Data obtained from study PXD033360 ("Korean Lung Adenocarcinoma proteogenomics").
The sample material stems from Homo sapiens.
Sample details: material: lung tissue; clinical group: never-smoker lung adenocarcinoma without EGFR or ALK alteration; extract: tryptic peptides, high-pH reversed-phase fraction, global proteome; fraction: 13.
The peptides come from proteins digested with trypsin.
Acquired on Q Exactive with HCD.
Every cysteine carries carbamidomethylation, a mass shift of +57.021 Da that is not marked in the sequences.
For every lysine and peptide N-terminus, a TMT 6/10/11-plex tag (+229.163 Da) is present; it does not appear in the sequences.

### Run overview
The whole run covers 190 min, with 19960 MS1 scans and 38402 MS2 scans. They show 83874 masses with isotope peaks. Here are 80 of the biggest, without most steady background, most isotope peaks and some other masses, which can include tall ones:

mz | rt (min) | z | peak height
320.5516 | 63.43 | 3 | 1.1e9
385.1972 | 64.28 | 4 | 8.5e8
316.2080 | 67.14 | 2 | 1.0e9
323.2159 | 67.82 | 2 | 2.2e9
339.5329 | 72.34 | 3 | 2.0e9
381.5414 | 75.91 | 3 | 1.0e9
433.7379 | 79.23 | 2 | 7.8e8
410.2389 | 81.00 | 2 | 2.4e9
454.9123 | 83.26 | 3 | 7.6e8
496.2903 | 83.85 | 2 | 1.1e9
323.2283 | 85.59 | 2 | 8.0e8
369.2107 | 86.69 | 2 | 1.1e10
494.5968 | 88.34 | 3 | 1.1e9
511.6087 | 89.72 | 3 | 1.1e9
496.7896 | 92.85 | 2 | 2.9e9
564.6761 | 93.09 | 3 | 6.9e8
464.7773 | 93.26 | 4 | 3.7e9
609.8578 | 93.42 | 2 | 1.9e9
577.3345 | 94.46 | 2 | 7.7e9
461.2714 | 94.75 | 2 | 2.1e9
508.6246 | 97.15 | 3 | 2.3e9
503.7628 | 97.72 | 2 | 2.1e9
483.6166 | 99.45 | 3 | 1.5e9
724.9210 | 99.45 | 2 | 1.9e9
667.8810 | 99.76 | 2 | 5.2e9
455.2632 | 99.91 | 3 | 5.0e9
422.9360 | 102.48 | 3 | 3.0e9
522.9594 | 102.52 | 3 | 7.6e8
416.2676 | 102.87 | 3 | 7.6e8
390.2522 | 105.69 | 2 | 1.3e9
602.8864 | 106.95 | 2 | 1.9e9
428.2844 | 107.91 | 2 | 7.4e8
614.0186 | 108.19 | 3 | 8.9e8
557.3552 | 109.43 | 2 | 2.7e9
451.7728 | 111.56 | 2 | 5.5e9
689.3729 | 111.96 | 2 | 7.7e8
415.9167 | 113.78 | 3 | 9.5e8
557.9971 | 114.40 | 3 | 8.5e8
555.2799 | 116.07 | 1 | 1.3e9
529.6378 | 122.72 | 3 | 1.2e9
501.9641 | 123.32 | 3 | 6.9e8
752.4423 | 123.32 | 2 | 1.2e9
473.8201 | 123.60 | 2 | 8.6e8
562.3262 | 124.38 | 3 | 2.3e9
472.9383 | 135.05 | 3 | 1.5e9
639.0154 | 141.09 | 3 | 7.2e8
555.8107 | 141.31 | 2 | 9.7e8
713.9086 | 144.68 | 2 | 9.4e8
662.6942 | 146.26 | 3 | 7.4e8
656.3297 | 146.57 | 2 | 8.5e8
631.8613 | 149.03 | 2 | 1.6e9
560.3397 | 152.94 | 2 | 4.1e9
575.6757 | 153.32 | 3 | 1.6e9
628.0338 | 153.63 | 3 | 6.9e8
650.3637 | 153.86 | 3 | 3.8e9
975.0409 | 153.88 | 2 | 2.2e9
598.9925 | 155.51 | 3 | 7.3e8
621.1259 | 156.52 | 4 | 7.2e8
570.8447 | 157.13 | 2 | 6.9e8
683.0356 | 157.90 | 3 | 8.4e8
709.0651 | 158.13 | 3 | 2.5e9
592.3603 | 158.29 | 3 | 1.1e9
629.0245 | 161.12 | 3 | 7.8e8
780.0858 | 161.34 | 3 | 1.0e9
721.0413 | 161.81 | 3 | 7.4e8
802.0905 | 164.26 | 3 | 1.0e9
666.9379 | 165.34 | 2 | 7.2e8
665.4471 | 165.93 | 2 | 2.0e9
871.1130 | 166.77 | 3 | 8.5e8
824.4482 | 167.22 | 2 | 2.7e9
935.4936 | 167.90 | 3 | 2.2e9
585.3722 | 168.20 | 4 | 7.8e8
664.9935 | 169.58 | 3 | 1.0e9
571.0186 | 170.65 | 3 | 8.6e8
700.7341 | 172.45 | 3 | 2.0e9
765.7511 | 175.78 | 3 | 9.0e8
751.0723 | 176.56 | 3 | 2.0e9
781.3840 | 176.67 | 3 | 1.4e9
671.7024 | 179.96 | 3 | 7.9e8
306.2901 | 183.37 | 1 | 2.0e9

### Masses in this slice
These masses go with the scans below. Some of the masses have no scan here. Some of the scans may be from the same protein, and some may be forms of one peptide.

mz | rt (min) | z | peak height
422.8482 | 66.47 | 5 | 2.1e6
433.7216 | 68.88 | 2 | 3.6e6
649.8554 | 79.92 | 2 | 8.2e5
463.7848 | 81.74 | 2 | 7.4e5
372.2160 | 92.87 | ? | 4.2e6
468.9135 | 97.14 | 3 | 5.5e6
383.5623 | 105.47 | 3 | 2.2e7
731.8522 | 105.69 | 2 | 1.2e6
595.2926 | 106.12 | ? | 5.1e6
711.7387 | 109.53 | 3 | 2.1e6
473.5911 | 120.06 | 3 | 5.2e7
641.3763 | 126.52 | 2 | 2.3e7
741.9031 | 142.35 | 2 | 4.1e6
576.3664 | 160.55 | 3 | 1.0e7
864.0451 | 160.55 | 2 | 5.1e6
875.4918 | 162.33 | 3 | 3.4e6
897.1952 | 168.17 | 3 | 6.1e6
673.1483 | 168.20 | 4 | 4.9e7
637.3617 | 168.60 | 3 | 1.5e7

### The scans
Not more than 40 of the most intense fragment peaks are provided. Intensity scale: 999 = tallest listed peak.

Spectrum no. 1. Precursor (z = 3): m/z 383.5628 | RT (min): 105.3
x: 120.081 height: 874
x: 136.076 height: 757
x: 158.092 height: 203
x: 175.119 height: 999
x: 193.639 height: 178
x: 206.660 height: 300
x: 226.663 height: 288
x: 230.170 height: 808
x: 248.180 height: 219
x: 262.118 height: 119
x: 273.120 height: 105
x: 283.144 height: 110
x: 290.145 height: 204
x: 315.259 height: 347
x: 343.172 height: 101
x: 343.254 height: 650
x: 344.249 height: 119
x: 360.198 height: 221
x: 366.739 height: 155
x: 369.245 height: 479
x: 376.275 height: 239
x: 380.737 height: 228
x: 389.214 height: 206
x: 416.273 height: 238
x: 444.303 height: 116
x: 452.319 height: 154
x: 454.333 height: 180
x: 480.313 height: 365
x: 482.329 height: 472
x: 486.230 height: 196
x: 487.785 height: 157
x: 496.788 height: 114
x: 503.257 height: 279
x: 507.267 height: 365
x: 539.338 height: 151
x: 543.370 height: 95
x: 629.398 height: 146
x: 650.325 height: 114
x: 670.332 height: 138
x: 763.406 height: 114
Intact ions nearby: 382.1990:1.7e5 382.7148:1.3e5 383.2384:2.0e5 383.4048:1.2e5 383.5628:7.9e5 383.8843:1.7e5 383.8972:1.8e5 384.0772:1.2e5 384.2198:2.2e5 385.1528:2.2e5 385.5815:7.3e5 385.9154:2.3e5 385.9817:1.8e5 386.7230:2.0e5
Interpretation: RLFNVDR [very strong, 99%]
Protein: Proteasome subunit alpha type-3 (PSMA3, P25788)
Peak annotations:
x: 120.081 height: 874 id: immonium F
x: 136.076 height: 757 id: unknown
x: 158.092 height: 203 id: y1-NH3+
x: 175.119 height: 999 id: y1+
x: 193.639 height: 178 id: b1++
x: 206.660 height: 300 id: unknown
x: 226.663 height: 288 id: unknown
x: 230.170 height: 808 id: cleaved tag
x: 248.180 height: 219 id: unknown
x: 262.118 height: 119 id: unknown
x: 273.120 height: 105 id: y2-NH3+
x: 283.144 height: 110 id: unknown
x: 290.145 height: 204 id: y2+
x: 315.259 height: 347 id: unknown
x: 343.172 height: 101 id: unknown
x: 343.254 height: 650 id: unknown
x: 344.249 height: 119 id: unknown
x: 360.198 height: 221 id: unknown
x: 366.739 height: 155 id: unknown
x: 369.245 height: 479 id: unknown
x: 376.275 height: 239 id: unknown
x: 380.737 height: 228 id: b4++
x: 389.214 height: 206 id: y3+
x: 416.273 height: 238 id: unknown
x: 444.303 height: 116 id: unknown
x: 452.319 height: 154 id: unknown
x: 454.333 height: 180 id: unknown
x: 480.313 height: 365 id: unknown
x: 482.329 height: 472 id: b2-NH3+
x: 486.230 height: 196 id: y4-NH3+
x: 487.785 height: 157 id: b6++
x: 496.788 height: 114 id: unknown
x: 503.257 height: 279 id: y4+
x: 507.267 height: 365 id: unknown
x: 539.338 height: 151 id: unknown
x: 543.370 height: 95 id: unknown
x: 629.398 height: 146 id: b3-NH3+
x: 650.325 height: 114 id: y5+
x: 670.332 height: 138 id: unknown
x: 763.406 height: 114 id: y6+

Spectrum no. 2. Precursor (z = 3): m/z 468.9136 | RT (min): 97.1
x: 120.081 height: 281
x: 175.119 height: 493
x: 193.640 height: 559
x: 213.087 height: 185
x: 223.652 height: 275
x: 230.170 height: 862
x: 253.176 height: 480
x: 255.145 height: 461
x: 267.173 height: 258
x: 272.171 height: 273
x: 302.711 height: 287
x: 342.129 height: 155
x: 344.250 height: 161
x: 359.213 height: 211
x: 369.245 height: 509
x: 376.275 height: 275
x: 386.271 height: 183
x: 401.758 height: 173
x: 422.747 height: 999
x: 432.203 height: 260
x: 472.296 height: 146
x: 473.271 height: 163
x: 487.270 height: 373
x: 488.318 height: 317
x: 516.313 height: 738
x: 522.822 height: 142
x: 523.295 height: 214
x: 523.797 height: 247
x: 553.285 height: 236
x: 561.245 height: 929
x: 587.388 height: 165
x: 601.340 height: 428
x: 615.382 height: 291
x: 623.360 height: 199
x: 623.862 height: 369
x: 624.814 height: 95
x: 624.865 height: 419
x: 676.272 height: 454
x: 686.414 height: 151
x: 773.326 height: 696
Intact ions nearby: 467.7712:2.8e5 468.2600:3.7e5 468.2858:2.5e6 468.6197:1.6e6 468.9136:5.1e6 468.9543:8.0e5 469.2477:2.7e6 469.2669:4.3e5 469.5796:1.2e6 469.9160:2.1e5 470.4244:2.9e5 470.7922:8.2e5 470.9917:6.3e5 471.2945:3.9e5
Interpretation: RFVPDECPR [very strong, 99%]
Protein: Peptidyl-prolyl cis-trans isomerase FKBP9 (FKBP9, O95302)
Peak annotations:
x: 120.081 height: 281 id: immonium F
x: 175.119 height: 493 id: y1+
x: 193.640 height: 559 id: b1++
x: 213.087 height: 185 id: internal PD
x: 223.652 height: 275 id: unknown
x: 230.170 height: 862 id: cleaved tag
x: 253.176 height: 480 id: unknown
x: 255.145 height: 461 id: y2-NH3+
x: 267.173 height: 258 id: b2++
x: 272.171 height: 273 id: y2+
x: 302.711 height: 287 id: unknown
x: 342.129 height: 155 id: internal PDE
x: 344.250 height: 161 id: unknown
x: 359.213 height: 211 id: unknown
x: 369.245 height: 509 id: unknown
x: 376.275 height: 275 id: unknown
x: 386.271 height: 183 id: b1+
x: 401.758 height: 173 id: unknown
x: 422.747 height: 999 id: b5++
x: 432.203 height: 260 id: y3+
x: 472.296 height: 146 id: unknown
x: 473.271 height: 163 id: unknown
x: 487.270 height: 373 id: b6++
x: 488.318 height: 317 id: unknown
x: 516.313 height: 738 id: b2-NH3+
x: 522.822 height: 142 id: unknown
x: 523.295 height: 214 id: unknown
x: 523.797 height: 247 id: unknown
x: 553.285 height: 236 id: unknown
x: 561.245 height: 929 id: y4+
x: 587.388 height: 165 id: unknown
x: 601.340 height: 428 id: unknown
x: 615.382 height: 291 id: b3-NH3+
x: 623.360 height: 199 id: unknown
x: 623.862 height: 369 id: unknown
x: 624.814 height: 95 id: unknown
x: 624.865 height: 419 id: unknown
x: 676.272 height: 454 id: y5+
x: 686.414 height: 151 id: unknown
x: 773.326 height: 696 id: y6+

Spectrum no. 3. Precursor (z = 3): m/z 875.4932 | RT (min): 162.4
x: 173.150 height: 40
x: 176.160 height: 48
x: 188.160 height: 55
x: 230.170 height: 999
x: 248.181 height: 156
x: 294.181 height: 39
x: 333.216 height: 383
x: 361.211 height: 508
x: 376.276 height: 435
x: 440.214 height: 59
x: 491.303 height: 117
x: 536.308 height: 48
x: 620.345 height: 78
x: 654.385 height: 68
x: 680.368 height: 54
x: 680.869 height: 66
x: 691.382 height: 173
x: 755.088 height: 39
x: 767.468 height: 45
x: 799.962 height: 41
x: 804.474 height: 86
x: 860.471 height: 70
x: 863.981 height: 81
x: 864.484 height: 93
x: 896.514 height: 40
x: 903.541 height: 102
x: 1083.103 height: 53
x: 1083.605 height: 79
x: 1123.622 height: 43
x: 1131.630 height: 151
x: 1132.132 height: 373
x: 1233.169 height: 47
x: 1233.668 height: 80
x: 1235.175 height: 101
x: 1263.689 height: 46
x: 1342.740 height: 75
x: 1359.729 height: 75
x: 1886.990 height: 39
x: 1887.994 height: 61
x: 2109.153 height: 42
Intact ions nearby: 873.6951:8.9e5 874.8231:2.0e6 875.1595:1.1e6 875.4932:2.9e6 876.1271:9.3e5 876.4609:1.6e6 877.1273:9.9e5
Interpretation: MPPVLEERVPINDVLAEDK selected as M+2 [very strong, 99%]
Protein: Small ribosomal subunit protein mS22 (MRPS22, P82650)
Peak annotations:
x: 173.150 height: 40 id: unknown
x: 176.160 height: 48 id: unknown
x: 188.160 height: 55 id: unknown
x: 230.170 height: 999 id: cleaved tag
x: 248.181 height: 156 id: unknown
x: 294.181 height: 39 id: internal PPV
x: 333.216 height: 383 id: a1+
x: 361.211 height: 508 id: b1+
x: 376.276 height: 435 id: y1+
x: 440.214 height: 59 id: internal PIND
x: 491.303 height: 117 id: y2+
x: 536.308 height: 48 id: internal PPVLE
x: 620.345 height: 78 id: y3+
x: 654.385 height: 68 id: b4+
x: 680.368 height: 54 id: unknown
x: 680.869 height: 66 id: unknown
x: 691.382 height: 173 id: y4+
x: 755.088 height: 39 id: unknown
x: 767.468 height: 45 id: b5+
x: 799.962 height: 41 id: unknown
x: 804.474 height: 86 id: y5+
x: 860.471 height: 70 id: b13++
x: 863.981 height: 81 id: y13++
x: 864.484 height: 93 id: y13++ M+1
x: 896.514 height: 40 id: b6+
x: 903.541 height: 102 id: y6+
x: 1083.103 height: 53 id: y17++
x: 1083.605 height: 79 id: y17++ M+1
x: 1123.622 height: 43 id: unknown
x: 1131.630 height: 151 id: y18++
x: 1132.132 height: 373 id: y18++ M+1
x: 1233.169 height: 47 id: unknown
x: 1233.668 height: 80 id: unknown
x: 1235.175 height: 101 id: unknown
x: 1263.689 height: 46 id: b9-NH3+
x: 1342.740 height: 75 id: y10+
x: 1359.729 height: 75 id: unknown
x: 1886.990 height: 39 id: unknown
x: 1887.994 height: 61 id: unknown
x: 2109.153 height: 42 id: unknown

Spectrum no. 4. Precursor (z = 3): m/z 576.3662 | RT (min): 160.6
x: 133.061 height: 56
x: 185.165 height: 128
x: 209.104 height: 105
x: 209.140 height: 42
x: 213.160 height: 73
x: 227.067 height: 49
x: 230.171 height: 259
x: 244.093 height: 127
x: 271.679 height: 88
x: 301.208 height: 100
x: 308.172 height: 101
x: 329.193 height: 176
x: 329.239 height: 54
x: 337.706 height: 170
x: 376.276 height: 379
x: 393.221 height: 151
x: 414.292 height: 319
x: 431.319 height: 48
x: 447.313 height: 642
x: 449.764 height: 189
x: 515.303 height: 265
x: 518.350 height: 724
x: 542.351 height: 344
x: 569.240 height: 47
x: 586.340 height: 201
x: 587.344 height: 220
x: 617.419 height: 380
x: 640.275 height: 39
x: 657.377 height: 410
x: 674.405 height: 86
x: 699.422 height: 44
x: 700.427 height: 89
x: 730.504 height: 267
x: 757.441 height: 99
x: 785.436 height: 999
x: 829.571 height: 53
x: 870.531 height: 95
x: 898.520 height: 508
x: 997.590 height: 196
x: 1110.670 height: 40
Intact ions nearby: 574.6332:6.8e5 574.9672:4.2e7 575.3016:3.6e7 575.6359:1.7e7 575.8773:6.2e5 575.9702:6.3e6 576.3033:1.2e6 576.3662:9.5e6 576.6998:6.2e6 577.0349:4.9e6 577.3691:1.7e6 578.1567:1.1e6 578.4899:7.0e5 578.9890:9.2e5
Interpretation: ALQDQLVLVAAK [very strong, 99%]
Protein: Angiotensinogen (AGT, P01019)
Peak annotations:
x: 133.061 height: 56 id: unknown
x: 185.165 height: 128 id: internal LV-CO
x: 209.104 height: 105 id: unknown
x: 209.140 height: 42 id: unknown
x: 213.160 height: 73 id: internal LV
x: 227.067 height: 49 id: unknown
x: 230.171 height: 259 id: cleaved tag
x: 244.093 height: 127 id: internal QD
x: 271.679 height: 88 id: unknown
x: 301.208 height: 100 id: b1+
x: 308.172 height: 101 id: unknown
x: 329.193 height: 176 id: unknown
x: 329.239 height: 54 id: unknown
x: 337.706 height: 170 id: unknown
x: 376.276 height: 379 id: y1+
x: 393.221 height: 151 id: unknown
x: 414.292 height: 319 id: b2+
x: 431.319 height: 48 id: unknown
x: 447.313 height: 642 id: y2+
x: 449.764 height: 189 id: unknown
x: 515.303 height: 265 id: unknown
x: 518.350 height: 724 id: y3+
x: 542.351 height: 344 id: b3+
x: 569.240 height: 47 id: unknown
x: 586.340 height: 201 id: unknown
x: 587.344 height: 220 id: unknown
x: 617.419 height: 380 id: y4+
x: 640.275 height: 39 id: unknown
x: 657.377 height: 410 id: b4+
x: 674.405 height: 86 id: unknown
x: 699.422 height: 44 id: unknown
x: 700.427 height: 89 id: unknown
x: 730.504 height: 267 id: y5+
x: 757.441 height: 99 id: a5+
x: 785.436 height: 999 id: b5+
x: 829.571 height: 53 id: y6+
x: 870.531 height: 95 id: a6+
x: 898.520 height: 508 id: b6+
x: 997.590 height: 196 id: b7+
x: 1110.670 height: 40 id: b8+

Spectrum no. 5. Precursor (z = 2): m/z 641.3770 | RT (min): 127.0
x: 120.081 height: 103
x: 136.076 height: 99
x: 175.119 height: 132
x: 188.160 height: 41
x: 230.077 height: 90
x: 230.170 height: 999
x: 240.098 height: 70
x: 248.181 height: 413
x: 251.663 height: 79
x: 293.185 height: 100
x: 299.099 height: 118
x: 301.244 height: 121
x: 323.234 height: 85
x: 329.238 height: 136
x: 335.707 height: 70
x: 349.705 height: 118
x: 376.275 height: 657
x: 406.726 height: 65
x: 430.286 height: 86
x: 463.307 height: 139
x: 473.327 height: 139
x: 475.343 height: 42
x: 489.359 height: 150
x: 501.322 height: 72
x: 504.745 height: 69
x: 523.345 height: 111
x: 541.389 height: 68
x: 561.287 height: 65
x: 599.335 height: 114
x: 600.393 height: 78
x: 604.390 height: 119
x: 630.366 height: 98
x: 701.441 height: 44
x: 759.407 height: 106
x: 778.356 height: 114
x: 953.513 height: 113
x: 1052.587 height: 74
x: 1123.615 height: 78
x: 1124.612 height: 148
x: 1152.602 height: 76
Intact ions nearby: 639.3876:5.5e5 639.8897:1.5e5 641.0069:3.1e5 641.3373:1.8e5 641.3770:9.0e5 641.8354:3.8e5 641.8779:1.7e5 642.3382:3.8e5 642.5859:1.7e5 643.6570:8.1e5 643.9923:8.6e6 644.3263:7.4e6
Interpretation: VTAEEFK [very strong, 99%]
Protein: Peptidyl-prolyl cis-trans isomerase FKBP9 (FKBP9, O95302) (or a close relative)
Peak annotations:
x: 120.081 height: 103 id: immonium F
x: 136.076 height: 99 id: unknown
x: 175.119 height: 132 id: unknown
x: 188.160 height: 41 id: unknown
x: 230.077 height: 90 id: unknown
x: 230.170 height: 999 id: cleaved tag
x: 240.098 height: 70 id: unknown
x: 248.181 height: 413 id: unknown
x: 251.663 height: 79 id: unknown
x: 293.185 height: 100 id: unknown
x: 299.099 height: 118 id: unknown
x: 301.244 height: 121 id: a1+
x: 323.234 height: 85 id: unknown
x: 329.238 height: 136 id: b1+
x: 335.707 height: 70 id: unknown
x: 349.705 height: 118 id: unknown
x: 376.275 height: 657 id: y1+
x: 406.726 height: 65 id: unknown
x: 430.286 height: 86 id: b2+
x: 463.307 height: 139 id: unknown
x: 473.327 height: 139 id: a3+
x: 475.343 height: 42 id: unknown
x: 489.359 height: 150 id: unknown
x: 501.322 height: 72 id: b3+
x: 504.745 height: 69 id: unknown
x: 523.345 height: 111 id: y2+
x: 541.389 height: 68 id: unknown
x: 561.287 height: 65 id: unknown
x: 599.335 height: 114 id: unknown
x: 600.393 height: 78 id: unknown
x: 604.390 height: 119 id: unknown
x: 630.366 height: 98 id: b4+
x: 701.441 height: 44 id: unknown
x: 759.407 height: 106 id: b5+
x: 778.356 height: 114 id: unknown
x: 953.513 height: 113 id: y6+
x: 1052.587 height: 74 id: unknown
x: 1123.615 height: 78 id: unknown
x: 1124.612 height: 148 id: unknown
x: 1152.602 height: 76 id: unknown

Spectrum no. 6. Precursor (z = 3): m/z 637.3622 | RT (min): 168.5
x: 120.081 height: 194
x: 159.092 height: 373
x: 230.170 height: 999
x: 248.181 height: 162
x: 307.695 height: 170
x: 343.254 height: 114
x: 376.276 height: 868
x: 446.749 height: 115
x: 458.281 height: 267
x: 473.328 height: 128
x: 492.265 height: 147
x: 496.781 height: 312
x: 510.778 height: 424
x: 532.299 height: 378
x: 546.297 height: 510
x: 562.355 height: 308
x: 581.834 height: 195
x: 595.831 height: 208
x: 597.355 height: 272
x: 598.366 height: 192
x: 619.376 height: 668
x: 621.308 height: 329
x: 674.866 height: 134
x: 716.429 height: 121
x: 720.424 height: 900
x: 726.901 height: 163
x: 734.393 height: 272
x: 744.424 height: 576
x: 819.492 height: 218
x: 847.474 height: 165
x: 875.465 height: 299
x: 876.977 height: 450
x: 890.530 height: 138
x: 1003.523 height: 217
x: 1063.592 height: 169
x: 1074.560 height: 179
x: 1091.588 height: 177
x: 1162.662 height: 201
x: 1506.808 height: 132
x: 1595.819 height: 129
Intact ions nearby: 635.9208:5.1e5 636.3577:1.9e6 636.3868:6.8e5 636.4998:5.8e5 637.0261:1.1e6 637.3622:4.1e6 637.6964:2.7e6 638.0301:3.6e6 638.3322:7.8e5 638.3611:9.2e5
Interpretation: IDRFMQAVTGWK [very strong, 99%]
Protein: Angiotensinogen (AGT, P01019)
Peak annotations:
x: 120.081 height: 194 id: immonium F
x: 159.092 height: 373 id: immonium W
x: 230.170 height: 999 id: cleaved tag
x: 248.181 height: 162 id: unknown
x: 307.695 height: 170 id: b3++
x: 343.254 height: 114 id: b1+
x: 376.276 height: 868 id: y1+
x: 446.749 height: 115 id: b5++
x: 458.281 height: 267 id: b2+
x: 473.328 height: 128 id: unknown
x: 492.265 height: 147 id: unknown
x: 496.781 height: 312 id: unknown
x: 510.778 height: 424 id: b6++
x: 532.299 height: 378 id: unknown
x: 546.297 height: 510 id: b7++
x: 562.355 height: 308 id: y2+
x: 581.834 height: 195 id: unknown
x: 595.831 height: 208 id: b8++
x: 597.355 height: 272 id: b3-NH3+
x: 598.366 height: 192 id: unknown
x: 619.376 height: 668 id: y3+
x: 621.308 height: 329 id: unknown
x: 674.866 height: 134 id: b10++
x: 716.429 height: 121 id: unknown
x: 720.424 height: 900 id: y4+
x: 726.901 height: 163 id: y10++
x: 734.393 height: 272 id: unknown
x: 744.424 height: 576 id: b4-NH3+
x: 819.492 height: 218 id: y5+
x: 847.474 height: 165 id: unknown
x: 875.465 height: 299 id: b5-NH3+
x: 876.977 height: 450 id: unknown
x: 890.530 height: 138 id: y6+
x: 1003.523 height: 217 id: b6-NH3+
x: 1063.592 height: 169 id: a7+
x: 1074.560 height: 179 id: b7-NH3+
x: 1091.588 height: 177 id: b7+
x: 1162.662 height: 201 id: unknown
x: 1506.808 height: 132 id: unknown
x: 1595.819 height: 129 id: unknown

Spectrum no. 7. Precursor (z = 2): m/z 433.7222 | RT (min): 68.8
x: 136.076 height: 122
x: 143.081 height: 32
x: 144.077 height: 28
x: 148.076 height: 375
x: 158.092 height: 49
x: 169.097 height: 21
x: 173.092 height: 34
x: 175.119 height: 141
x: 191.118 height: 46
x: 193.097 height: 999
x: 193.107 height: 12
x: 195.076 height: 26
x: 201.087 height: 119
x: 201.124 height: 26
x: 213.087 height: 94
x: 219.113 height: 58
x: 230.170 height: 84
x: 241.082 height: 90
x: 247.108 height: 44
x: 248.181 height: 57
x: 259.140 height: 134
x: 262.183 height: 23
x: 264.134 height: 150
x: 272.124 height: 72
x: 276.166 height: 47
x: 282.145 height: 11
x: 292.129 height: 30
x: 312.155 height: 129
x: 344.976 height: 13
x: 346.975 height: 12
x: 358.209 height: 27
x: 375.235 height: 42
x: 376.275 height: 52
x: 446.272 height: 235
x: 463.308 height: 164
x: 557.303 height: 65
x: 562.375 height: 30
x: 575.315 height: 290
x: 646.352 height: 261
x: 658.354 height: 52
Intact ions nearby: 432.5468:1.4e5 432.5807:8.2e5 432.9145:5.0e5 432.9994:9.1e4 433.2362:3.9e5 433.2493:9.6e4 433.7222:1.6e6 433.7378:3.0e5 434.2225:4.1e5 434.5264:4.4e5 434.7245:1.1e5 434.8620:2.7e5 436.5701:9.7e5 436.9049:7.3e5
Interpretation: none found

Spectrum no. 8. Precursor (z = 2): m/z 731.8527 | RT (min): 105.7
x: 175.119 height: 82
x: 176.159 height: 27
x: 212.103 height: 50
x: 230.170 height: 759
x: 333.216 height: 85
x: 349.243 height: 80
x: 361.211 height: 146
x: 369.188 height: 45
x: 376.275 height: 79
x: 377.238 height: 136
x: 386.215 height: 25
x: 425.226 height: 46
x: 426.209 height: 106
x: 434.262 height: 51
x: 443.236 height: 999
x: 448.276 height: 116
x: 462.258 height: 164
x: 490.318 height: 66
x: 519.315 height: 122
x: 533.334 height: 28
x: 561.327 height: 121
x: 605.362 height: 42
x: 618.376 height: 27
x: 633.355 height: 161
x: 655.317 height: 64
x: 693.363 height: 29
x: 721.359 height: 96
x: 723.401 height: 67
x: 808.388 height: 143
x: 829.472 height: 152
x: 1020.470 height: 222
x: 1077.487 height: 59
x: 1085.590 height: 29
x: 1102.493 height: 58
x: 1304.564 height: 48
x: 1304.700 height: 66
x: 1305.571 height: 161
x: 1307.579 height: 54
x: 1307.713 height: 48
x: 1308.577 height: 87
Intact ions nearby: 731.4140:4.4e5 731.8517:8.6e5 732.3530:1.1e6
Interpretation: MTVCSPDGPGGR [very strong, 99%]
Protein: Tumor-associated calcium signal transducer 2 (TACSTD2, P09758)
Peak annotations:
x: 175.119 height: 82 id: y1+
x: 176.159 height: 27 id: unknown
x: 212.103 height: 50 id: internal GPG
x: 230.170 height: 759 id: cleaved tag
x: 333.216 height: 85 id: a1+
x: 349.243 height: 80 id: unknown
x: 361.211 height: 146 id: b1+
x: 369.188 height: 45 id: y4-NH3+
x: 376.275 height: 79 id: unknown
x: 377.238 height: 136 id: unknown
x: 386.215 height: 25 id: y4+
x: 425.226 height: 46 id: unknown
x: 426.209 height: 106 id: y5-NH3+
x: 434.262 height: 51 id: a2+
x: 443.236 height: 999 id: y5+
x: 448.276 height: 116 id: unknown
x: 462.258 height: 164 id: b2+
x: 490.318 height: 66 id: unknown
x: 519.315 height: 122 id: unknown
x: 533.334 height: 28 id: a3+
x: 561.327 height: 121 id: b3+
x: 605.362 height: 42 id: unknown
x: 618.376 height: 27 id: unknown
x: 633.355 height: 161 id: unknown
x: 655.317 height: 64 id: y7+
x: 693.363 height: 29 id: a4+
x: 721.359 height: 96 id: b4+
x: 723.401 height: 67 id: unknown
x: 808.388 height: 143 id: b5+
x: 829.472 height: 152 id: unknown
x: 1020.470 height: 222 id: b7+
x: 1077.487 height: 59 id: b8+
x: 1085.590 height: 29 id: unknown
x: 1102.493 height: 58 id: y11+
x: 1304.564 height: 48 id: unknown
x: 1304.700 height: 66 id: unknown
x: 1305.571 height: 161 id: unknown
x: 1307.579 height: 54 id: unknown
x: 1307.713 height: 48 id: unknown
x: 1308.577 height: 87 id: unknown

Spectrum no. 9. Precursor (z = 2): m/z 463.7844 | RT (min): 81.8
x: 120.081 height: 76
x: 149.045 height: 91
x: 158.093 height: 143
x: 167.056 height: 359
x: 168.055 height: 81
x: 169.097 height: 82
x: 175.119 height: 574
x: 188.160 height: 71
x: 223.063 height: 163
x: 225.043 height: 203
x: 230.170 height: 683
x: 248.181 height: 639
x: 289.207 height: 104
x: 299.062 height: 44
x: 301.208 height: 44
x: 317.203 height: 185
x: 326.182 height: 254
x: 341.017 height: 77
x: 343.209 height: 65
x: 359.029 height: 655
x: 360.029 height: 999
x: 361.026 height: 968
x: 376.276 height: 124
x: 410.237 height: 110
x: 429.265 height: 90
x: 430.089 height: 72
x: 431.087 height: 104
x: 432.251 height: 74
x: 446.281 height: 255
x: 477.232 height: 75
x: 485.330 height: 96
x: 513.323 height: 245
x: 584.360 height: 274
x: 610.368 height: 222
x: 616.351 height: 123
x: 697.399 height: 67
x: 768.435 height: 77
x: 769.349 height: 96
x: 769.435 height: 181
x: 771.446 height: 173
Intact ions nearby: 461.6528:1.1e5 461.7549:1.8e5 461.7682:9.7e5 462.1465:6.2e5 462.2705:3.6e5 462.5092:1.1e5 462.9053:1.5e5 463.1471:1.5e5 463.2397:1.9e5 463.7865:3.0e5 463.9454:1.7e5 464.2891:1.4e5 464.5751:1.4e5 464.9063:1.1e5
Interpretation: not identified

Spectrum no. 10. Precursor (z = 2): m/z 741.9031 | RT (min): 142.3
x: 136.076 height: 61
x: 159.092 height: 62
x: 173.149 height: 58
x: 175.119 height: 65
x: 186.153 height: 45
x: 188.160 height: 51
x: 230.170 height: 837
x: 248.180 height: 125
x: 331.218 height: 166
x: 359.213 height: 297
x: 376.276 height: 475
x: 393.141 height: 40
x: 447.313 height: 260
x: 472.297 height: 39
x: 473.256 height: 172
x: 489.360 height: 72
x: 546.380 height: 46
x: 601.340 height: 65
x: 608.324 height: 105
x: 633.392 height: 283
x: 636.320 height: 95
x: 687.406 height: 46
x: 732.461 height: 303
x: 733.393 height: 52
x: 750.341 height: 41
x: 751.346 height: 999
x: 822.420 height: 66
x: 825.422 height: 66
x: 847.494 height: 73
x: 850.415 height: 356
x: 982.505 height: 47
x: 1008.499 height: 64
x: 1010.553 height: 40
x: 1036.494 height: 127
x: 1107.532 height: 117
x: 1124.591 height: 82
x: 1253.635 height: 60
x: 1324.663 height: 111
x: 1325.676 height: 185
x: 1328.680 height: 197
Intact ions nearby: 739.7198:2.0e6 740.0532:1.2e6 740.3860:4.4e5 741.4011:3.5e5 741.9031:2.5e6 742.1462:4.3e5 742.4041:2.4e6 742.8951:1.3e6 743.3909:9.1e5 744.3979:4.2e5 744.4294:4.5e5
Interpretation: ENYDVWAK [very strong, 99%]
Protein: Rho GTPase-activating protein 25 (ARHGAP25, P42331)
Peak annotations:
x: 136.076 height: 61 id: immonium Y
x: 159.092 height: 62 id: immonium W
x: 173.149 height: 58 id: unknown
x: 175.119 height: 65 id: unknown
x: 186.153 height: 45 id: unknown
x: 188.160 height: 51 id: unknown
x: 230.170 height: 837 id: cleaved tag
x: 248.180 height: 125 id: unknown
x: 331.218 height: 166 id: a1+
x: 359.213 height: 297 id: b1+
x: 376.276 height: 475 id: y1+
x: 393.141 height: 40 id: internal NYD
x: 447.313 height: 260 id: y2+
x: 472.297 height: 39 id: unknown
x: 473.256 height: 172 id: b2+
x: 489.360 height: 72 id: unknown
x: 546.380 height: 46 id: unknown
x: 601.340 height: 65 id: unknown
x: 608.324 height: 105 id: a3+
x: 633.392 height: 283 id: y3+
x: 636.320 height: 95 id: b3+
x: 687.406 height: 46 id: unknown
x: 732.461 height: 303 id: y4+
x: 733.393 height: 52 id: precursor-NH3++
x: 750.341 height: 41 id: unknown
x: 751.346 height: 999 id: b4+
x: 822.420 height: 66 id: a5+
x: 825.422 height: 66 id: unknown
x: 847.494 height: 73 id: y5+
x: 850.415 height: 356 id: b5+
x: 982.505 height: 47 id: unknown
x: 1008.499 height: 64 id: a6+
x: 1010.553 height: 40 id: y6+
x: 1036.494 height: 127 id: b6+
x: 1107.532 height: 117 id: b7+
x: 1124.591 height: 82 id: y7+
x: 1253.635 height: 60 id: unknown
x: 1324.663 height: 111 id: unknown
x: 1325.676 height: 185 id: unknown
x: 1328.680 height: 197 id: unknown

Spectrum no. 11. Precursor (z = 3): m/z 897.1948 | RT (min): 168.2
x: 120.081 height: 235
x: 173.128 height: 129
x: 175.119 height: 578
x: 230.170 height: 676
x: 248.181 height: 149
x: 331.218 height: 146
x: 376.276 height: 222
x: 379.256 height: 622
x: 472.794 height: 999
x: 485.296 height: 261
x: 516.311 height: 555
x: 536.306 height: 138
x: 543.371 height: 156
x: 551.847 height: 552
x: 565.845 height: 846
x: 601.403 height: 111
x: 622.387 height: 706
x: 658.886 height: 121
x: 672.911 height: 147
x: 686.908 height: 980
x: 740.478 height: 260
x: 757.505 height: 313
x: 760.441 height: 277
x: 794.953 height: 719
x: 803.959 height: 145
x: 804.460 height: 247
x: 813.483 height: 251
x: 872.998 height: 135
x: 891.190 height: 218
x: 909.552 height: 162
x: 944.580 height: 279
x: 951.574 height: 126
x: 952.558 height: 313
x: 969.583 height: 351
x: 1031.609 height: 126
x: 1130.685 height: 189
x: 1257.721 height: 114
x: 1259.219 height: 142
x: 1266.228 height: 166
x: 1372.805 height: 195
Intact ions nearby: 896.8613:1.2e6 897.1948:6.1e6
Interpretation: EKLDSVIEFSIPDSLLIRR selected as M+1 [very strong, 98%]
Protein: Adenylate kinase 2, mitochondrial (AK2, P54819)
Peak annotations:
x: 120.081 height: 235 id: immonium F
x: 173.128 height: 129 id: unknown
x: 175.119 height: 578 id: y1+
x: 230.170 height: 676 id: cleaved tag
x: 248.181 height: 149 id: unknown
x: 331.218 height: 146 id: y2+
x: 376.276 height: 222 id: unknown
x: 379.256 height: 622 id: y6++
x: 472.794 height: 999 id: b4++
x: 485.296 height: 261 id: y8++
x: 516.311 height: 555 id: b5++
x: 536.306 height: 138 id: unknown
x: 543.371 height: 156 id: unknown
x: 551.847 height: 552 id: unknown
x: 565.845 height: 846 id: b6++
x: 601.403 height: 111 id: unknown
x: 622.387 height: 706 id: b7++
x: 658.886 height: 121 id: y11++
x: 672.911 height: 147 id: unknown
x: 686.908 height: 980 id: b8++
x: 740.478 height: 260 id: y6-NH3+
x: 757.505 height: 313 id: y6+
x: 760.441 height: 277 id: b9++
x: 794.953 height: 719 id: b10-H2O++
x: 803.959 height: 145 id: b10++
x: 804.460 height: 247 id: b10++ M+1
x: 813.483 height: 251 id: unknown
x: 872.998 height: 135 id: y15++
x: 891.190 height: 218 id: precursor-NH3+++
x: 909.552 height: 162 id: unknown
x: 944.580 height: 279 id: b4+
x: 951.574 height: 126 id: y8-H2O+
x: 952.558 height: 313 id: y8-NH3+
x: 969.583 height: 351 id: y8+
x: 1031.609 height: 126 id: b5+
x: 1130.685 height: 189 id: b6+
x: 1257.721 height: 114 id: unknown
x: 1259.219 height: 142 id: unknown
x: 1266.228 height: 166 id: unknown
x: 1372.805 height: 195 id: b8+

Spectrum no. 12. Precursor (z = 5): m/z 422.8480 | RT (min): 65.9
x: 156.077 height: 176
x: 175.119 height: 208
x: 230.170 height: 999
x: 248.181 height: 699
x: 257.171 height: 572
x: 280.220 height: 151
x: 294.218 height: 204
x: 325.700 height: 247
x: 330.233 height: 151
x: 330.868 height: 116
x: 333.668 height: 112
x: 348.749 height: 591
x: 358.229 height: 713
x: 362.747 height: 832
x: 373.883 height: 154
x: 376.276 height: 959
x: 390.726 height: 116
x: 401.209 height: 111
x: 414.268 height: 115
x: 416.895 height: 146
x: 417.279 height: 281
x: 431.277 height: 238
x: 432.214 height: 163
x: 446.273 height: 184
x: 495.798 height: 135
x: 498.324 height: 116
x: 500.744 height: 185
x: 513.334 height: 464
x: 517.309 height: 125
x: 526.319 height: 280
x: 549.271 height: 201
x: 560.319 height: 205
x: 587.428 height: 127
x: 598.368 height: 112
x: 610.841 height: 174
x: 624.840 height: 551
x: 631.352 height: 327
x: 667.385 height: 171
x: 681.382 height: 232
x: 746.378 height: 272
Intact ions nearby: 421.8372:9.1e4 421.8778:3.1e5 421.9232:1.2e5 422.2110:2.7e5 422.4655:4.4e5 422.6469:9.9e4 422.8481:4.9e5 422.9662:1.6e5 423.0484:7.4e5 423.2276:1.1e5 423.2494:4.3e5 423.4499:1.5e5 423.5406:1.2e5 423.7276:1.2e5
Interpretation: KHHEEEIVHHK [very strong, 99%]
Protein: ATPase inhibitor, mitochondrial (ATP5IF1, Q9UII2)
Peak annotations:
x: 156.077 height: 176 id: unknown
x: 175.119 height: 208 id: unknown
x: 230.170 height: 999 id: cleaved tag
x: 248.181 height: 699 id: unknown
x: 257.171 height: 572 id: y2++
x: 280.220 height: 151 id: unknown
x: 294.218 height: 204 id: b1++
x: 325.700 height: 247 id: y3++
x: 330.233 height: 151 id: unknown
x: 330.868 height: 116 id: b4+++
x: 333.668 height: 112 id: unknown
x: 348.749 height: 591 id: unknown
x: 358.229 height: 713 id: unknown
x: 362.747 height: 832 id: b2++
x: 373.883 height: 154 id: b5+++
x: 376.276 height: 959 id: y1+
x: 390.726 height: 116 id: unknown
x: 401.209 height: 111 id: unknown
x: 414.268 height: 115 id: unknown
x: 416.895 height: 146 id: b6+++
x: 417.279 height: 281 id: unknown
x: 431.277 height: 238 id: b3++
x: 432.214 height: 163 id: unknown
x: 446.273 height: 184 id: unknown
x: 495.798 height: 135 id: b4++
x: 498.324 height: 116 id: unknown
x: 500.744 height: 185 id: unknown
x: 513.334 height: 464 id: y2+
x: 517.309 height: 125 id: unknown
x: 526.319 height: 280 id: unknown
x: 549.271 height: 201 id: unknown
x: 560.319 height: 205 id: b5++
x: 587.428 height: 127 id: b1+
x: 598.368 height: 112 id: unknown
x: 610.841 height: 174 id: unknown
x: 624.840 height: 551 id: b6++
x: 631.352 height: 327 id: unknown
x: 667.385 height: 171 id: unknown
x: 681.382 height: 232 id: b7++
x: 746.378 height: 272 id: unknown

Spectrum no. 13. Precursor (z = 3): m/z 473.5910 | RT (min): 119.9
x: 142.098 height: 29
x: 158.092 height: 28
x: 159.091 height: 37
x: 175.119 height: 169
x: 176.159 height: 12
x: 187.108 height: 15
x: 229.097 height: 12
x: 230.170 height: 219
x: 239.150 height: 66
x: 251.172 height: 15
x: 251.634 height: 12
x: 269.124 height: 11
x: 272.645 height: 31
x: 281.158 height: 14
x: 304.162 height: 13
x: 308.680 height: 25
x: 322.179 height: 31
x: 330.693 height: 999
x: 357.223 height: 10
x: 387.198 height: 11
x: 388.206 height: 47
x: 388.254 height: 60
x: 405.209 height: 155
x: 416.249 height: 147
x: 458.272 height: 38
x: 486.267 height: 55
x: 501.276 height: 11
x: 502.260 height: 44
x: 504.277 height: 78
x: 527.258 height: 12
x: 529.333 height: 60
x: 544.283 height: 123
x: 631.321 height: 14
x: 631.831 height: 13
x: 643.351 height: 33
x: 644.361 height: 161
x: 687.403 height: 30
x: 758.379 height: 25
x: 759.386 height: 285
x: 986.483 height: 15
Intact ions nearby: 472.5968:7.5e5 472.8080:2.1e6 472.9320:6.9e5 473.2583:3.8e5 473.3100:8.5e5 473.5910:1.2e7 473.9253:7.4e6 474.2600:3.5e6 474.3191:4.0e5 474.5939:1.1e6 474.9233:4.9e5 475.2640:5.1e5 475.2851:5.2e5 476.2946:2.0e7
Interpretation: WIDDVRTER [very strong, 99%]
Protein: Ras-related protein Rab-6A (RAB6A, P20340) (or a close relative)
Peak annotations:
x: 142.098 height: 29 id: unknown
x: 158.092 height: 28 id: y1-NH3+
x: 159.091 height: 37 id: immonium W
x: 175.119 height: 169 id: y1+
x: 176.159 height: 12 id: unknown
x: 187.108 height: 15 id: unknown
x: 229.097 height: 12 id: unknown
x: 230.170 height: 219 id: cleaved tag
x: 239.150 height: 66 id: unknown
x: 251.172 height: 15 id: unknown
x: 251.634 height: 12 id: unknown
x: 269.124 height: 11 id: unknown
x: 272.645 height: 31 id: y4-NH3++
x: 281.158 height: 14 id: y4++
x: 304.162 height: 13 id: y2+
x: 308.680 height: 25 id: unknown
x: 322.179 height: 31 id: y5-NH3++
x: 330.693 height: 999 id: y5++
x: 357.223 height: 10 id: internal VRT
x: 387.198 height: 11 id: y3-H2O+
x: 388.206 height: 47 id: y6++
x: 388.254 height: 60 id: a1+
x: 405.209 height: 155 id: y3+
x: 416.249 height: 147 id: b1+
x: 458.272 height: 38 id: unknown
x: 486.267 height: 55 id: internal VRTE
x: 501.276 height: 11 id: unknown
x: 502.260 height: 44 id: y8++
x: 504.277 height: 78 id: unknown
x: 527.258 height: 12 id: unknown
x: 529.333 height: 60 id: b2+
x: 544.283 height: 123 id: y4-NH3+
x: 631.321 height: 14 id: unknown
x: 631.831 height: 13 id: unknown
x: 643.351 height: 33 id: y5-NH3+
x: 644.361 height: 161 id: b3+
x: 687.403 height: 30 id: unknown
x: 758.379 height: 25 id: y6-NH3+
x: 759.386 height: 285 id: b4+
x: 986.483 height: 15 id: y8-NH3+

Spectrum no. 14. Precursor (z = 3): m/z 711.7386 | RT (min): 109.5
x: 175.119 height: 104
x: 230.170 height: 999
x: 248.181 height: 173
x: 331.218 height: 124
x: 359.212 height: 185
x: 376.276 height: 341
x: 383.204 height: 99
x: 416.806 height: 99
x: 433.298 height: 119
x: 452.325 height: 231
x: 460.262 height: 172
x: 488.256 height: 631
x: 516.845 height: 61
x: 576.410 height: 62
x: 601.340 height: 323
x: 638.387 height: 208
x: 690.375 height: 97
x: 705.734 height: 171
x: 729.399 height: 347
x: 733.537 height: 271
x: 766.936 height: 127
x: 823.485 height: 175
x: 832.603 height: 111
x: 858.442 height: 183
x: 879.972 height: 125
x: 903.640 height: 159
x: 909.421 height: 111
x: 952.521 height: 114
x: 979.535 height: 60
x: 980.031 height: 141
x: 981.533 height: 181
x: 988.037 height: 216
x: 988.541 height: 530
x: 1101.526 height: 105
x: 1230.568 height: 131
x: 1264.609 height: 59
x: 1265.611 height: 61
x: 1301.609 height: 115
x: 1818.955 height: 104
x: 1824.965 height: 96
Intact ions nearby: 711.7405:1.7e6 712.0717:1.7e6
Interpretation: EEIQENEEAVKK [very strong, 99%]
Protein: Telomeric repeat-binding factor 2-interacting protein 1 (TERF2IP, Q9NYB0)
Peak annotations:
x: 175.119 height: 104 id: unknown
x: 230.170 height: 999 id: cleaved tag
x: 248.181 height: 173 id: unknown
x: 331.218 height: 124 id: a1+
x: 359.212 height: 185 id: b1+
x: 376.276 height: 341 id: y1+
x: 383.204 height: 99 id: unknown
x: 416.806 height: 99 id: y3++
x: 433.298 height: 119 id: unknown
x: 452.325 height: 231 id: y4++
x: 460.262 height: 172 id: a2+
x: 488.256 height: 631 id: b2+
x: 516.845 height: 61 id: y5++
x: 576.410 height: 62 id: unknown
x: 601.340 height: 323 id: b3+
x: 638.387 height: 208 id: y7++
x: 690.375 height: 97 id: unknown
x: 705.734 height: 171 id: precursor-H2O+++
x: 729.399 height: 347 id: b4+
x: 733.537 height: 271 id: y2+
x: 766.936 height: 127 id: y9++
x: 823.485 height: 175 id: y10++
x: 832.603 height: 111 id: y3+
x: 858.442 height: 183 id: b5+
x: 879.972 height: 125 id: unknown
x: 903.640 height: 159 id: y4+
x: 909.421 height: 111 id: unknown
x: 952.521 height: 114 id: unknown
x: 979.535 height: 60 id: unknown
x: 980.031 height: 141 id: unknown
x: 981.533 height: 181 id: unknown
x: 988.037 height: 216 id: unknown
x: 988.541 height: 530 id: unknown
x: 1101.526 height: 105 id: b7+
x: 1230.568 height: 131 id: b8+
x: 1264.609 height: 59 id: unknown
x: 1265.611 height: 61 id: unknown
x: 1301.609 height: 115 id: b9+
x: 1818.955 height: 104 id: unknown
x: 1824.965 height: 96 id: unknown

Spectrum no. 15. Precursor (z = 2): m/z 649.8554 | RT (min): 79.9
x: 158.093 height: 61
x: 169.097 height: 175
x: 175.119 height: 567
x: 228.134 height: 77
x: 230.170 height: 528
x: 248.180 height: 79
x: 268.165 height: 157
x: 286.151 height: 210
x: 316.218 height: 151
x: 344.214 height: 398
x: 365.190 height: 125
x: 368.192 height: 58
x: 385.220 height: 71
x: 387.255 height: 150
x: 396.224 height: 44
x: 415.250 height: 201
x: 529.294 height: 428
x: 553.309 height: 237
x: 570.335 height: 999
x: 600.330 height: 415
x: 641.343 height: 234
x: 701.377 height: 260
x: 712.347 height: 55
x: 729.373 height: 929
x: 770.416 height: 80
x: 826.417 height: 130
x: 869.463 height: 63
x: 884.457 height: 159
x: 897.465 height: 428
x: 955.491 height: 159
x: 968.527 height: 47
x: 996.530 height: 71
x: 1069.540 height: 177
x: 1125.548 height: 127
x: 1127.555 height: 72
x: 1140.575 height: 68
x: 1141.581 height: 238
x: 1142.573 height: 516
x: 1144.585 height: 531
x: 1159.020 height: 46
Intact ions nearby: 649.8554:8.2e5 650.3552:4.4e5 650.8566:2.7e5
Interpretation: NANAEPAVQR [very strong, 99%]
Protein: CD99 antigen (CD99, P14209)
Peak annotations:
x: 158.093 height: 61 id: y1-NH3+
x: 169.097 height: 175 id: internal PA
x: 175.119 height: 567 id: y1+
x: 228.134 height: 77 id: internal VQ
x: 230.170 height: 528 id: cleaved tag
x: 248.180 height: 79 id: unknown
x: 268.165 height: 157 id: internal PAV
x: 286.151 height: 210 id: y2-NH3+
x: 316.218 height: 151 id: a1+
x: 344.214 height: 398 id: b1+
x: 365.190 height: 125 id: unknown
x: 368.192 height: 58 id: unknown
x: 385.220 height: 71 id: y3-NH3+
x: 387.255 height: 150 id: a2+
x: 396.224 height: 44 id: internal PAVQ
x: 415.250 height: 201 id: b2+
x: 529.294 height: 428 id: b3+
x: 553.309 height: 237 id: y5-NH3+
x: 570.335 height: 999 id: y5+
x: 600.330 height: 415 id: b4+
x: 641.343 height: 234 id: precursor-NH3++
x: 701.377 height: 260 id: a5+
x: 712.347 height: 55 id: b5-NH3+
x: 729.373 height: 929 id: b5+
x: 770.416 height: 80 id: y7+
x: 826.417 height: 130 id: unknown
x: 869.463 height: 63 id: a7+
x: 884.457 height: 159 id: y8+
x: 897.465 height: 428 id: b7+
x: 955.491 height: 159 id: y9+
x: 968.527 height: 47 id: unknown
x: 996.530 height: 71 id: b8+
x: 1069.540 height: 177 id: unknown
x: 1125.548 height: 127 id: unknown
x: 1127.555 height: 72 id: unknown
x: 1140.575 height: 68 id: unknown
x: 1141.581 height: 238 id: unknown
x: 1142.573 height: 516 id: unknown
x: 1144.585 height: 531 id: unknown
x: 1159.020 height: 46 id: unknown

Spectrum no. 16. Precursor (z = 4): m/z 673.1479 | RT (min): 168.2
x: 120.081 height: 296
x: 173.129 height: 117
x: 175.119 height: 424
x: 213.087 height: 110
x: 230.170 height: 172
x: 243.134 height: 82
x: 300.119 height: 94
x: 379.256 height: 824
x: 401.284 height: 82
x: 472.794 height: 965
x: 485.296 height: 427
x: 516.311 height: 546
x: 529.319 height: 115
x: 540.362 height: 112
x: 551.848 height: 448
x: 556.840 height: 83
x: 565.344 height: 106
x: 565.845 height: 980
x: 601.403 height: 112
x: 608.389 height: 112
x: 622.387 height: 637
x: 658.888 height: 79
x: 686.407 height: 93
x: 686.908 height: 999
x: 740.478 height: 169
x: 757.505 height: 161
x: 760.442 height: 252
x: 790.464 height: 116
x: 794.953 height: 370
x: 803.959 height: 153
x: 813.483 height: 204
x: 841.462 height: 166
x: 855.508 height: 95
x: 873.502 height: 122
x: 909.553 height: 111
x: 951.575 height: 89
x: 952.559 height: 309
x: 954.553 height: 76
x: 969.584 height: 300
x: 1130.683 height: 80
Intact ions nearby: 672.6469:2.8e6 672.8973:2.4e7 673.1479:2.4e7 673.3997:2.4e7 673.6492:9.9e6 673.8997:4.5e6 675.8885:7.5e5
Interpretation: EKLDSVIEFSIPDSLLIRR selected as M+1 [very strong, 98%]
Protein: Adenylate kinase 2, mitochondrial (AK2, P54819)
Peak annotations:
x: 120.081 height: 296 id: immonium F
x: 173.129 height: 117 id: unknown
x: 175.119 height: 424 id: y1+
x: 213.087 height: 110 id: internal PD
x: 230.170 height: 172 id: cleaved tag
x: 243.134 height: 82 id: internal IE
x: 300.119 height: 94 id: internal PDS
x: 379.256 height: 824 id: y6++
x: 401.284 height: 82 id: unknown
x: 472.794 height: 965 id: b4++
x: 485.296 height: 427 id: y8++
x: 516.311 height: 546 id: b5++
x: 529.319 height: 115 id: unknown
x: 540.362 height: 112 id: y4-NH3+
x: 551.848 height: 448 id: unknown
x: 556.840 height: 83 id: b6-H2O++
x: 565.344 height: 106 id: unknown
x: 565.845 height: 980 id: b6++
x: 601.403 height: 112 id: unknown
x: 608.389 height: 112 id: unknown
x: 622.387 height: 637 id: b7++
x: 658.888 height: 79 id: y11++
x: 686.407 height: 93 id: unknown
x: 686.908 height: 999 id: b8++
x: 740.478 height: 169 id: y6-NH3+
x: 757.505 height: 161 id: y6+
x: 760.442 height: 252 id: b9++
x: 790.464 height: 116 id: unknown
x: 794.953 height: 370 id: b10-H2O++
x: 803.959 height: 153 id: b10++
x: 813.483 height: 204 id: unknown
x: 841.462 height: 166 id: unknown
x: 855.508 height: 95 id: y7-NH3+
x: 873.502 height: 122 id: unknown
x: 909.553 height: 111 id: unknown
x: 951.575 height: 89 id: y8-H2O+
x: 952.559 height: 309 id: y8-NH3+
x: 954.553 height: 76 id: unknown
x: 969.584 height: 300 id: y8+
x: 1130.683 height: 80 id: b6+

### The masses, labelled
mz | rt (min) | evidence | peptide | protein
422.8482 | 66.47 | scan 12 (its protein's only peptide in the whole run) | KHHEEEIVHHK | ATP5IF1 (rests on one peptide)
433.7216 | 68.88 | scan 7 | unlabelled | -
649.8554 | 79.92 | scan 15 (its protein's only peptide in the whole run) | NANAEPAVQR | CD99 (rests on one peptide)
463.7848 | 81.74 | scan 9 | unlabelled | -
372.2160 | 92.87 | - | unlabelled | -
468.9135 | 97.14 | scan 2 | RFVPDECPR | FKBP9
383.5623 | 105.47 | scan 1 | RLFNVDR | PSMA3
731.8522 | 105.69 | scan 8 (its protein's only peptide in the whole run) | MTVCSPDGPGGR | TACSTD2 (rests on one peptide)
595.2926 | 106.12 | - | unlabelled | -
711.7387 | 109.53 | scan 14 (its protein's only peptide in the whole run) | EEIQENEEAVKK | TERF2IP (rests on one peptide)
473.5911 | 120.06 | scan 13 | WIDDVRTER | RAB6A (or a close relative)
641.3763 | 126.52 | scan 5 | VTAEEFK | FKBP9 (or a close relative)
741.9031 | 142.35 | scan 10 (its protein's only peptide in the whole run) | ENYDVWAK | ARHGAP25 (rests on one peptide)
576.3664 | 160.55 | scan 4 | ALQDQLVLVAAK | AGT
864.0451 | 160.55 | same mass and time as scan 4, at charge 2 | ALQDQLVLVAAK | AGT
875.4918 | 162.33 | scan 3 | MPPVLEERVPINDVLAEDK selected as M+2 | MRPS22
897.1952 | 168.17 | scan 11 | EKLDSVIEFSIPDSLLIRR selected as M+1 | AK2
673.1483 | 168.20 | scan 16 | EKLDSVIEFSIPDSLLIRR selected as M+1 | AK2
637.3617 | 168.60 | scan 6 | IDRFMQAVTGWK | AGT

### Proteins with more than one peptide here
- Scans 2 and 5: 2 peptides of Peptidyl-prolyl cis-trans isomerase FKBP9 (FKBP9, O95302). These scans cover residues 41-49 and 553-559 of its 570 residues. 1 of the peptides could also come from a close relative.
- Scans 4 and 6: 2 peptides of Angiotensinogen (AGT, P01019). These scans cover residues 74-85 and 242-253 of its 476 residues.